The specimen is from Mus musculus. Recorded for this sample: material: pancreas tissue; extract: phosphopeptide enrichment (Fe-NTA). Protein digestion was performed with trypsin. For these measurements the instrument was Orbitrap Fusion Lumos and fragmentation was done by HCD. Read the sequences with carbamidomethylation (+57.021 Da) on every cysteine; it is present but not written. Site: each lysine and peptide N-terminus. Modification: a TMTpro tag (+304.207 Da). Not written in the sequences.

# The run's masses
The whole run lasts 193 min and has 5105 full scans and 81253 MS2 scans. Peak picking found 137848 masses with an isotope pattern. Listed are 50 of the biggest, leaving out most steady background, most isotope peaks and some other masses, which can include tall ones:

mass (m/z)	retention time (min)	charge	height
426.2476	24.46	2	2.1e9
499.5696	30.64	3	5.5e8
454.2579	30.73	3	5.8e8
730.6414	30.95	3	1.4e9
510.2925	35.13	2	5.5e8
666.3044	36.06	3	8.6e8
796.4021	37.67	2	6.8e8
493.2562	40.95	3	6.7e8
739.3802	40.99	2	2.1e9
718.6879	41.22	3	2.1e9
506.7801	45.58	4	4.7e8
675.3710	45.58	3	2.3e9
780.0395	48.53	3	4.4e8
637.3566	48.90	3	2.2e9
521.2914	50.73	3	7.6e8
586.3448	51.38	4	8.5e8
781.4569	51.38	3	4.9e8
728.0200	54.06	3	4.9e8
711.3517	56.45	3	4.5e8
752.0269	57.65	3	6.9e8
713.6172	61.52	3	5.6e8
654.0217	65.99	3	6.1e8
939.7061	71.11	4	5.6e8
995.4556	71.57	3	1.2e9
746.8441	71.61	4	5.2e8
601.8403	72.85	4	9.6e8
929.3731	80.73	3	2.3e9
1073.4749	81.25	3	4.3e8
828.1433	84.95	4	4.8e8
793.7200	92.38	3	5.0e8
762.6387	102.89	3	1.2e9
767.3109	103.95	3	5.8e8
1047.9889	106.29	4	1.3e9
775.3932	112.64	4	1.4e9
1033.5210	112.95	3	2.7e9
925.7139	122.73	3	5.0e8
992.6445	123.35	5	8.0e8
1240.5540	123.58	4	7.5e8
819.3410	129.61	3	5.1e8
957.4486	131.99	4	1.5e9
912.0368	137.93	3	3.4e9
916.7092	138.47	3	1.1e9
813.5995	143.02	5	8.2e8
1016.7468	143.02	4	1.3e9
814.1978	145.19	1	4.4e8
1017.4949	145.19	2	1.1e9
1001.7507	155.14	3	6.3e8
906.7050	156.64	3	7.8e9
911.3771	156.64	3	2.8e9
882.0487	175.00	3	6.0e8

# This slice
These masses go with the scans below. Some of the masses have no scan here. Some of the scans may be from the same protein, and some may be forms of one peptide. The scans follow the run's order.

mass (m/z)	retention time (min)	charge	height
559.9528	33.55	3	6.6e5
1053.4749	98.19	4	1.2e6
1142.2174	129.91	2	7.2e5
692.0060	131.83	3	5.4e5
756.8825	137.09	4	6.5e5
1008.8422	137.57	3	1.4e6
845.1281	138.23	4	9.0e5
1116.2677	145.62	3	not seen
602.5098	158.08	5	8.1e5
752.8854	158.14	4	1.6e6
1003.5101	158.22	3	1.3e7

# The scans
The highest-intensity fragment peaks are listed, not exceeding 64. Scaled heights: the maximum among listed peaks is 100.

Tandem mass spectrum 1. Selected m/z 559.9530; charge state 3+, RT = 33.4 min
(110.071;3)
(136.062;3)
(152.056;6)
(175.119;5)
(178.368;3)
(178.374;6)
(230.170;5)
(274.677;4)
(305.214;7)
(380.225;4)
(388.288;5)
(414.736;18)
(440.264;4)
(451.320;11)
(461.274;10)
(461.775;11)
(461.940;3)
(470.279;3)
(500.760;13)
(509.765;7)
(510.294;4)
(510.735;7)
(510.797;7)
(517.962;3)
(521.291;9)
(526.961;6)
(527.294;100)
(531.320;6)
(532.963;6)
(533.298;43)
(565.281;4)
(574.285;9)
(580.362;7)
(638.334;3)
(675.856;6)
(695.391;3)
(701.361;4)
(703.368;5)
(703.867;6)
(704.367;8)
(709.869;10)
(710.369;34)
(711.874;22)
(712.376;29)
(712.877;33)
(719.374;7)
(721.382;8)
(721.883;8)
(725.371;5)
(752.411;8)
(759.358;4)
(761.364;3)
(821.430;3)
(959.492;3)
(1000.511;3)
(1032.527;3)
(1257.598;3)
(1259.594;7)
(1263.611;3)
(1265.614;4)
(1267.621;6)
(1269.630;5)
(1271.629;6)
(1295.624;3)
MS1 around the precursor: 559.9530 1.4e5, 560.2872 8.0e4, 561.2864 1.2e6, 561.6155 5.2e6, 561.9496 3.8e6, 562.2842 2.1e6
Matched peaks: 274.677 b2^2+ | 305.214 tag ion | 380.225 b4^2+ | 414.736 b5-H3PO4^2+ | 451.320 y1 | 500.760 b7-H3PO4^2+ | 527.294 precursor-H3PO4^3+ | 531.320 b2-NH3 | 565.281 b8-H3PO4^2+ | 580.362 y2 | 695.391 y3 | 752.411 y4 | 821.430 y5-H3PO4 | 1000.511 b7-H3PO4 | 1032.527 y7-H3PO4
Match: SRPNS(+79.97)GDEK
ID confidence: 99%

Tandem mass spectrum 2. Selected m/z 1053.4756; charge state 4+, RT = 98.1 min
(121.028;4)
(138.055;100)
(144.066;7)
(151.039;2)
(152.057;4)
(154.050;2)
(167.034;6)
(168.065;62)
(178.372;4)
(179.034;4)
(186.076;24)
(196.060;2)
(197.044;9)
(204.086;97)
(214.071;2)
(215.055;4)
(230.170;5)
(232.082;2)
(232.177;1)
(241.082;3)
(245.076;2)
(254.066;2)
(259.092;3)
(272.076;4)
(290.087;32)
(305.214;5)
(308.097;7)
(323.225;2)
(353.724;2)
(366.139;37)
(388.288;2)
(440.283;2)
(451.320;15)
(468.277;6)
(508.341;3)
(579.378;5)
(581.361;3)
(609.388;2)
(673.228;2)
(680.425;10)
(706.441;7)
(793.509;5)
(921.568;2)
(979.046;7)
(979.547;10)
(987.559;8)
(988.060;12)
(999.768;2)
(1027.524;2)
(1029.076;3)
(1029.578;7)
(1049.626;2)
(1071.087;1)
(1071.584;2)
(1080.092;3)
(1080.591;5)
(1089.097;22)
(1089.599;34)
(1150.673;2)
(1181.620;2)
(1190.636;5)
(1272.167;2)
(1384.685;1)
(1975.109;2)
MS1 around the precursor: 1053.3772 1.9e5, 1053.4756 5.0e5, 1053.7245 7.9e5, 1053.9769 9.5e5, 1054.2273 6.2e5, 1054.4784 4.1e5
Matched peaks: 138.055 oxonium HexNAc fragment | 144.066 oxonium HexNAc fragment | 168.065 oxonium HexNAc-2H2O | 186.076 oxonium HexNAc-H2O | 204.086 oxonium HexNAc | 290.087 oxonium NeuGc-H2O | 305.214 tag ion | 308.097 oxonium NeuGc | 366.139 oxonium HexHexNAc | 440.283 a1 | 451.320 y1 | 468.277 b1 | 579.378 y2 | 581.361 b2 | 680.425 y3 | 793.509 y4 | 921.568 y5 | 987.559 Y0^2+ | 988.060 Y0^2+ isotope | 1049.626 y6 | 1089.097 Y1^2+ | 1089.599 Y1^2+ isotope | 1150.673 y7 | 1181.620 b7 | 1190.636 Y2^2+
Match: YLN(+2236.76)ETQQLTQK
ID confidence: 90%

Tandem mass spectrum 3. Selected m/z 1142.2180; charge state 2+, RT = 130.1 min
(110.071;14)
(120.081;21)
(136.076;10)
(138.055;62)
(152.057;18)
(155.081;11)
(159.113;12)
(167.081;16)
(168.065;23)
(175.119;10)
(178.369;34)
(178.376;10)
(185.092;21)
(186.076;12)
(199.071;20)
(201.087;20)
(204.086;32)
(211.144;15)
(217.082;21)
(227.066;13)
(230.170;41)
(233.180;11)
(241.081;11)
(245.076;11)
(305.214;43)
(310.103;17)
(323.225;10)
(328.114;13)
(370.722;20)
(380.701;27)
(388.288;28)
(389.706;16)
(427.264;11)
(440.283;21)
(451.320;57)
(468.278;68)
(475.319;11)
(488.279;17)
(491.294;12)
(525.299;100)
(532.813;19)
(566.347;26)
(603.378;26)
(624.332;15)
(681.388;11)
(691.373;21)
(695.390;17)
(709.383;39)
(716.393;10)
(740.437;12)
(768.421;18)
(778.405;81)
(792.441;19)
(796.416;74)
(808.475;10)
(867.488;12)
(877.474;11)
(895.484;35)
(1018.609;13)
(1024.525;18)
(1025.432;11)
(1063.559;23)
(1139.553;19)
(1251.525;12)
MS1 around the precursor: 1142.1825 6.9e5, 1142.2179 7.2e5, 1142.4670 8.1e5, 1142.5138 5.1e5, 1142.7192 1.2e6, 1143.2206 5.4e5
Matched peaks: nothing assigned
Match: not identified

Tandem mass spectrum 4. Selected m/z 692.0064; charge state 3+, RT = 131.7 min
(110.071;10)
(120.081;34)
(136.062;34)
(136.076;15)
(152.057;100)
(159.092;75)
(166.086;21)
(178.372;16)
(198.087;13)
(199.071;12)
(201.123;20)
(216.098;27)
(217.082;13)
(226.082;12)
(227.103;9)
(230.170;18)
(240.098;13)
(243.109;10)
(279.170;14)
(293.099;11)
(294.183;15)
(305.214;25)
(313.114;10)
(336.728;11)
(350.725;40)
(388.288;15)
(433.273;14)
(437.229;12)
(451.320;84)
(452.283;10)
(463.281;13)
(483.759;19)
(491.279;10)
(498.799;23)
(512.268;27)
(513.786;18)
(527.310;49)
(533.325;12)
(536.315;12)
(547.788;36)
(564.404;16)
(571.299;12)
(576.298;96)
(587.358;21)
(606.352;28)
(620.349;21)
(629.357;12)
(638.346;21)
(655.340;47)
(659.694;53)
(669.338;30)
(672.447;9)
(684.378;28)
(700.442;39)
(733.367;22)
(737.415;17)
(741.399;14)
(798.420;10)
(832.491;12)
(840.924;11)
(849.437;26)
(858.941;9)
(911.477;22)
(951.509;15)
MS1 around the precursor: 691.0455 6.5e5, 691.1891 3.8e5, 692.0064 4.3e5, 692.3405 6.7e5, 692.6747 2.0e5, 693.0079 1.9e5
Matched peaks: 120.081 immonium F | 159.092 immonium W | 166.086 y1 | 198.087 int NT-H2O | 199.071 int TD-H2O | 216.098 int NT | 217.082 int TD | 243.109 int QN | 279.170 y2 | 294.183 b3-H3PO4^2+ | 305.214 tag ion | 350.725 b4-H3PO4^2+ | 463.281 b7-H3PO4^2+ | 483.759 b6^2+ | 498.799 b8-H3PO4^2+ | 512.268 b7^2+ | 527.310 b9-H3PO4^2+ | 547.788 b8^2+ | 576.298 b9^2+ | 587.358 b3-H3PO4 | 620.349 b10-H3PO4^2+ | 669.338 b10^2+ | 684.378 b11-H3PO4^2+ | 700.442 b4-H3PO4 | 733.367 b11^2+ | 741.399 b12-H3PO4^2+ | 798.420 b4 | 849.437 b14-H3PO4^2+
Match: RGS(+79.97)LPAGAGWQNTDLF
ID confidence: 99%

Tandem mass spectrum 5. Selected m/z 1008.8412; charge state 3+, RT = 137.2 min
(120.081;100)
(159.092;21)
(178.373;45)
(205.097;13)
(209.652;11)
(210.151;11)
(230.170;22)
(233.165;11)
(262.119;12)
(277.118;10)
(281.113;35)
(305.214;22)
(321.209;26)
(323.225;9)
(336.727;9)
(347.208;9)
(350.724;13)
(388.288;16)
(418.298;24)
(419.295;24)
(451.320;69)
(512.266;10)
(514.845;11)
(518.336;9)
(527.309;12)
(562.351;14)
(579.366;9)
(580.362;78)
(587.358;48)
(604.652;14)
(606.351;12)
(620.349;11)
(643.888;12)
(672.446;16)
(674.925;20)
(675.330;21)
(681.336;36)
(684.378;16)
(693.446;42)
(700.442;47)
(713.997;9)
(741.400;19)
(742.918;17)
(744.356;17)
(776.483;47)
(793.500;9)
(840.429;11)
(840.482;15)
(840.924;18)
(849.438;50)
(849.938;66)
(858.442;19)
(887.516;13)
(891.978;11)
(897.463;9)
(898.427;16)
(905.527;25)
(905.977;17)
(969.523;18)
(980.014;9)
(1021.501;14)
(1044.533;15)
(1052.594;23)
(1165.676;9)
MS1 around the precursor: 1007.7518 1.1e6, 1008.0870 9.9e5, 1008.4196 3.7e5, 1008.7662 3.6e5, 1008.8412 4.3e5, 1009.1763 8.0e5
Matched peaks: 120.081 immonium F | 159.092 immonium W | 277.118 int FE | 305.214 tag ion | 350.724 b4-H3PO4^2+ | 451.320 y1 | 512.266 b7^2+ | 518.336 b2 | 527.309 b9-H3PO4^2+ | 562.351 y2-H2O | 580.362 y2 | 587.358 b3-H3PO4 | 620.349 b10-H3PO4^2+ | 684.378 b11-H3PO4^2+ | 693.446 y3 | 700.442 b4-H3PO4 | 741.400 b12-H3PO4^2+ | 776.483 y4-CH4SO | 840.482 y4 | 849.438 b14-H3PO4^2+ | 849.938 b14-H3PO4^2+ isotope | 898.427 b14^2+ | 905.527 y5-CH4SO | 905.977 b15-H3PO4^2+ | 969.523 y5 | 1021.501 y15-NH3^2+ | 1052.594 y6-CH4SO | 1165.676 y7-CH4SO
Match: RGS(+79.97)LPAGAGWQNTDLFEM(+15.99)IEK
ID confidence: 99%

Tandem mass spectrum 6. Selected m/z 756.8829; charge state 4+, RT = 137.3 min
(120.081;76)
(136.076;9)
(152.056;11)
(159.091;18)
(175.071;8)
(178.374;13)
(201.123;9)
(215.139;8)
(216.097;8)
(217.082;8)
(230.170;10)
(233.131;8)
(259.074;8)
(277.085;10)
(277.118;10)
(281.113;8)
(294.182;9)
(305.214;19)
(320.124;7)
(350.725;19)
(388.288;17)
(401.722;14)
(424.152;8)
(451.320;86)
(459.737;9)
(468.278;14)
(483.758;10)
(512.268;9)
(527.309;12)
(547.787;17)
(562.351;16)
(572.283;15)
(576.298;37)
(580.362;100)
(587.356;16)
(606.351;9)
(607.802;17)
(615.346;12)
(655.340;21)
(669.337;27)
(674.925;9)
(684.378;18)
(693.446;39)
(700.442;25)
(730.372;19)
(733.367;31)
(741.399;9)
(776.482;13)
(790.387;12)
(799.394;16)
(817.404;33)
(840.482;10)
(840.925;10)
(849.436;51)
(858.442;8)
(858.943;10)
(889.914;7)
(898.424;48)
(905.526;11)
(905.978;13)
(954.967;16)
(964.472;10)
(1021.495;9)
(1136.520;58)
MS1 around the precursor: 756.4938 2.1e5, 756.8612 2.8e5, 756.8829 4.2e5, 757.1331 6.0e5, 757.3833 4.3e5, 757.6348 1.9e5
The same neutral mass as scan 5, at another charge and at about the same time. Recurring here: that scan's b7^2+, b14^2+, y1, y2, y3 and y4.
Matched peaks: 120.081 immonium F | 159.091 immonium W | 216.097 int NT | 217.082 int TD | 259.074 int EM(+15.99)-H2O | 277.085 int EM(+15.99) | 277.118 int FE | 294.182 b3-H3PO4^2+ | 305.214 tag ion | 350.725 b4-H3PO4^2+ | 424.152 int FEM(+15.99) | 451.320 y1 | 483.758 b6^2+ | 512.268 b7^2+ | 527.309 b9-H3PO4^2+ | 547.787 b8^2+ | 562.351 y2-H2O | 576.298 b9^2+ | 580.362 y2 | 587.356 b3-H3PO4 | 615.346 y7^2+ | 669.337 b10^2+ | 684.378 b11-H3PO4^2+ | 693.446 y3 | 700.442 b4-H3PO4 | 733.367 b11^2+ | 741.399 b12-H3PO4^2+ | 776.482 y4-CH4SO | 790.387 b12^2+ | 840.482 y4 | 849.436 b14-H3PO4^2+ | 889.914 b14-NH3^2+ | 898.424 b14^2+ | 905.526 y5-CH4SO | 905.978 b15-H3PO4^2+ | 954.967 b15^2+ | 1021.495 y15-NH3^2+
Match: RGS(+79.97)LPAGAGWQNTDLFEM(+15.99)IEK
ID confidence: 99%

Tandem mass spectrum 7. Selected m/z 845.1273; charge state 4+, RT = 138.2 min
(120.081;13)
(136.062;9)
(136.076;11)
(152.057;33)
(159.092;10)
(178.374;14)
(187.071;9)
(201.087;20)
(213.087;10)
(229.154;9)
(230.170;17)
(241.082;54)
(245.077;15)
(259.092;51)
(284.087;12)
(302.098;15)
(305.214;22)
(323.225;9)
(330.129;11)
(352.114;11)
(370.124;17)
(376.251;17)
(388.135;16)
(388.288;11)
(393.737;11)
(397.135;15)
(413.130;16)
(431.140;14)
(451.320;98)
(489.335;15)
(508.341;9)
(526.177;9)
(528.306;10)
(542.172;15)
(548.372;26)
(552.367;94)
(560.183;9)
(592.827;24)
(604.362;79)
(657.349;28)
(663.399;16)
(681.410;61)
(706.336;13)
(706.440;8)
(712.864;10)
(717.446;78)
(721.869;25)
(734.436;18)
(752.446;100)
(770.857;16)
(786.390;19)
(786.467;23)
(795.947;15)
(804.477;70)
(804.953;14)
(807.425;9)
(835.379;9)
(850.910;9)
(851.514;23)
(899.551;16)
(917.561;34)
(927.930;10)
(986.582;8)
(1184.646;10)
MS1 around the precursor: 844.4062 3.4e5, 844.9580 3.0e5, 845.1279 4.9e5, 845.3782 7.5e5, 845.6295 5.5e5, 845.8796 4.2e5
Matched peaks: 187.071 int EG | 201.087 int EA | 241.082 int EE-H2O | 245.077 int DE | 259.092 int EE | 284.087 int EGD-H2O | 302.098 int EGD | 305.214 tag ion | 330.129 int EEA | 370.124 int EEE-H2O | 376.251 b1 | 388.135 int EEE | 431.140 int EEGD | 451.320 y1 | 489.335 b2 | 552.367 y2 | 604.362 b3 | 663.399 y3-H2O | 681.410 y3 | 717.446 b4 | 734.436 y4-H2O | 752.446 y4 | 786.467 b5-H2O | 804.477 b5 | 851.514 y5 | 899.551 b6-H2O | 917.561 b6 | 986.582 b7-H3PO4
Match: ALDISLS(+79.97)S(+79.97)EEEEEGDEEEAVAETK
ID confidence: 98%

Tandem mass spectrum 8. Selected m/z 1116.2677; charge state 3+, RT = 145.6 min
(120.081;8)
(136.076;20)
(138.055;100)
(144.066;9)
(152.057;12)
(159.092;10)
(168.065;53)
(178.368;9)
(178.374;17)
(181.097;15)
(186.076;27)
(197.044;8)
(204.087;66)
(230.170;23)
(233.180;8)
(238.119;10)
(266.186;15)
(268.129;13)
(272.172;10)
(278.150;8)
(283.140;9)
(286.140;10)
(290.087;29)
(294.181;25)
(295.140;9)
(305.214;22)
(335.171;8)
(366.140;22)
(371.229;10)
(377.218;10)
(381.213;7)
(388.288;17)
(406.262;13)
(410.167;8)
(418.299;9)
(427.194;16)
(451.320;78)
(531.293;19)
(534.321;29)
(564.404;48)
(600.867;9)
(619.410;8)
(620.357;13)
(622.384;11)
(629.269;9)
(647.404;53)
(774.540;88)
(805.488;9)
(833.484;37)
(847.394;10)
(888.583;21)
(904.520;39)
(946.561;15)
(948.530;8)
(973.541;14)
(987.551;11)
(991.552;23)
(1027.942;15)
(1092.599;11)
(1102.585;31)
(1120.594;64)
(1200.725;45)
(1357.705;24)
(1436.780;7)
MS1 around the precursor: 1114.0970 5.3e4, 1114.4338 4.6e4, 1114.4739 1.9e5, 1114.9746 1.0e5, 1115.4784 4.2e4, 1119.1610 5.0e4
Matched peaks: 159.092 immonium W | 268.129 int PTS-H2O | 286.140 int PTS | 294.181 int PPV | 305.214 tag ion | 406.262 b1 | 427.194 int PSQN | 451.320 y1 | 534.321 b2 | 564.404 y2 | 600.867 y8^2+ | 619.410 a3 | 629.269 int PGT(+79.97)PPV | 647.404 b3 | 774.540 y4 | 805.488 a4 | 833.484 b4 | 888.583 y5 | 904.520 b5 | 946.561 y15^2+ | 973.541 b6-H2O | 991.552 b6 | 1092.599 a7 | 1102.585 b7-H2O | 1120.594 b7 | 1200.725 y8 | 1357.705 b10-H3PO4
Match: TQLWASEPGT(+79.97)PPVPTSLPSQNPILK
ID confidence: 95%

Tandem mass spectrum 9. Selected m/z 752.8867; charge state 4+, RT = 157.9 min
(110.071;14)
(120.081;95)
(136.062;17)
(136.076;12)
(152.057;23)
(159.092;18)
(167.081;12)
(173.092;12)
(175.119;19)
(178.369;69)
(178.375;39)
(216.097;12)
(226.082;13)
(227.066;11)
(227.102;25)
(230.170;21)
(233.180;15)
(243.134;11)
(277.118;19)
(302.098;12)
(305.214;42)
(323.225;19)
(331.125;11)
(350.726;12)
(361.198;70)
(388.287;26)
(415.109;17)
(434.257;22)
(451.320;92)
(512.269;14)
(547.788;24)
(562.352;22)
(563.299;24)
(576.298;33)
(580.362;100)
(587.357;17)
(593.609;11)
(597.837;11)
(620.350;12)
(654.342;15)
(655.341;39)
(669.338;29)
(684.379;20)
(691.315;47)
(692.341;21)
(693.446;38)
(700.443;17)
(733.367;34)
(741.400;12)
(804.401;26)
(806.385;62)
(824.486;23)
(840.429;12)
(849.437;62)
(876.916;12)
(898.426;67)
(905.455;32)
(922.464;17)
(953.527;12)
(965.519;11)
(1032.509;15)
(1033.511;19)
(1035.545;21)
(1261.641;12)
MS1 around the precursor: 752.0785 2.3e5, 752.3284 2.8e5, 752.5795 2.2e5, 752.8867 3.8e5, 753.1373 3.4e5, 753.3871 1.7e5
Compared with scan 5, the neutral mass is about 15.98 Da lighter. Shared peaks include scan 5's b7^2+, b14^2+, y1, y2 and y3. Shifted by that mass: that scan's y4 to 824.486, y5 to 953.527.
Matched peaks: 120.081 immonium F | 159.092 immonium W | 216.097 int NT | 243.134 int IE | 277.118 int FE | 305.214 tag ion | 331.125 int NTD | 350.726 b4-H3PO4^2+ | 451.320 y1 | 512.269 b7^2+ | 547.788 b8^2+ | 562.352 y2-H2O | 576.298 b9^2+ | 580.362 y2 | 587.357 b3-H3PO4 | 620.350 b10-H3PO4^2+ | 669.338 b10^2+ | 684.379 b11-H3PO4^2+ | 693.446 y3 | 700.443 b4-H3PO4 | 733.367 b11^2+ | 741.400 b12-H3PO4^2+ | 824.486 y4 | 849.437 b14-H3PO4^2+ | 898.426 b14^2+ | 953.527 y5
Match: RGS(+79.97)LPAGAGWQNTDLFEMIEK
ID confidence: 99%

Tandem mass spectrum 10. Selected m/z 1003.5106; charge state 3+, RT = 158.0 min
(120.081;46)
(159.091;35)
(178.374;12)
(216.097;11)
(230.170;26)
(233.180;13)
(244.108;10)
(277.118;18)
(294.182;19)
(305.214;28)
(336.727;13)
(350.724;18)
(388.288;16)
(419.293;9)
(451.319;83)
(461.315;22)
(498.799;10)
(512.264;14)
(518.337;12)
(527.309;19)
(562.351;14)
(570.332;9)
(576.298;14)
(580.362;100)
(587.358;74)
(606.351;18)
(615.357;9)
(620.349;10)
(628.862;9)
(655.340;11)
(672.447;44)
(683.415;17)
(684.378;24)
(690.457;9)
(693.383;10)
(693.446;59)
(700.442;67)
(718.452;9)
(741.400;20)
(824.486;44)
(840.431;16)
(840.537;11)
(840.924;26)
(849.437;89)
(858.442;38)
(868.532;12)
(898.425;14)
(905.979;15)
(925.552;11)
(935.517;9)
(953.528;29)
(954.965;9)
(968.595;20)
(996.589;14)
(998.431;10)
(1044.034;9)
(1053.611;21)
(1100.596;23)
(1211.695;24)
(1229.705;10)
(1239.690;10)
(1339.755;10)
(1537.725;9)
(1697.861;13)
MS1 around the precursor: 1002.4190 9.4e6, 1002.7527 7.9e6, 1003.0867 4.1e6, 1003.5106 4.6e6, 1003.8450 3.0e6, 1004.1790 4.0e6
The same neutral mass as scan 9, in a different charge state and at about the same time. The peaks in common include that scan's b7^2+, b9^2+, b14^2+, y1, y2, y3, y4 and y5.
Matched peaks: 120.081 immonium F | 159.091 immonium W | 216.097 int NT | 244.108 int GW | 277.118 int FE | 294.182 b3-H3PO4^2+ | 305.214 tag ion | 350.724 b4-H3PO4^2+ | 451.319 y1 | 461.315 b1 | 498.799 b8-H3PO4^2+ | 512.264 b7^2+ | 518.337 b2 | 527.309 b9-H3PO4^2+ | 562.351 y2-H2O | 576.298 b9^2+ | 580.362 y2 | 587.358 b3-H3PO4 | 620.349 b10-H3PO4^2+ | 684.378 b11-H3PO4^2+ | 693.446 y3 | 700.442 b4-H3PO4 | 741.400 b12-H3PO4^2+ | 824.486 y4 | 849.437 b14-H3PO4^2+ | 868.532 b6-H3PO4 | 898.425 b14^2+ | 905.979 b15-H3PO4^2+ | 925.552 b7-H3PO4 | 935.517 y5-H2O | 953.528 y5 | 954.965 b15^2+ | 996.589 b8-H3PO4 | 1044.034 b17-H3PO4^2+ | 1053.611 b9-H3PO4 | 1100.596 y6 | 1239.690 b10-H3PO4 | 1697.861 b14-H3PO4
Match: RGS(+79.97)LPAGAGWQNTDLFEMIEK
ID confidence: 99%

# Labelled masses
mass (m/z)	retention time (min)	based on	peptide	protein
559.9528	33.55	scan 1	SRPNS(+79.97)GDEK	Glyr1
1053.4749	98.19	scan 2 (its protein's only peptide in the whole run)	YLN(+2236.76)ETQQLTQK	Mug1 (rests on one peptide)
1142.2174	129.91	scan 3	not assigned	-
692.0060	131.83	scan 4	RGS(+79.97)LPAGAGWQNTDLF	Rap1gap
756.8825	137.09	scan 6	RGS(+79.97)LPAGAGWQNTDLFEM(+15.99)IEK	Rap1gap
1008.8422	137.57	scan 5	RGS(+79.97)LPAGAGWQNTDLFEM(+15.99)IEK	Rap1gap
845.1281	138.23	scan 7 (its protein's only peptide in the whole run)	ALDISLS(+79.97)S(+79.97)EEEEEGDEEEAVAETK	Ftsj3 (rests on one peptide)
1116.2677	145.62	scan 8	TQLWASEPGT(+79.97)PPVPTSLPSQNPILK	Srrt
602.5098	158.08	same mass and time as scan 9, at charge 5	RGS(+79.97)LPAGAGWQNTDLFEMIEK	Rap1gap
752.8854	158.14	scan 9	RGS(+79.97)LPAGAGWQNTDLFEMIEK	Rap1gap
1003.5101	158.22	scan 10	RGS(+79.97)LPAGAGWQNTDLFEMIEK	Rap1gap

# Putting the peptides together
- Scans 4, 5, 6, 9 and 10: 2 peptides of Isoform 3 of Rap1 GTPase-activating protein 1 (Rap1gap, A2ALS5-3). These scans cover residues 15-35 of its 694 residues.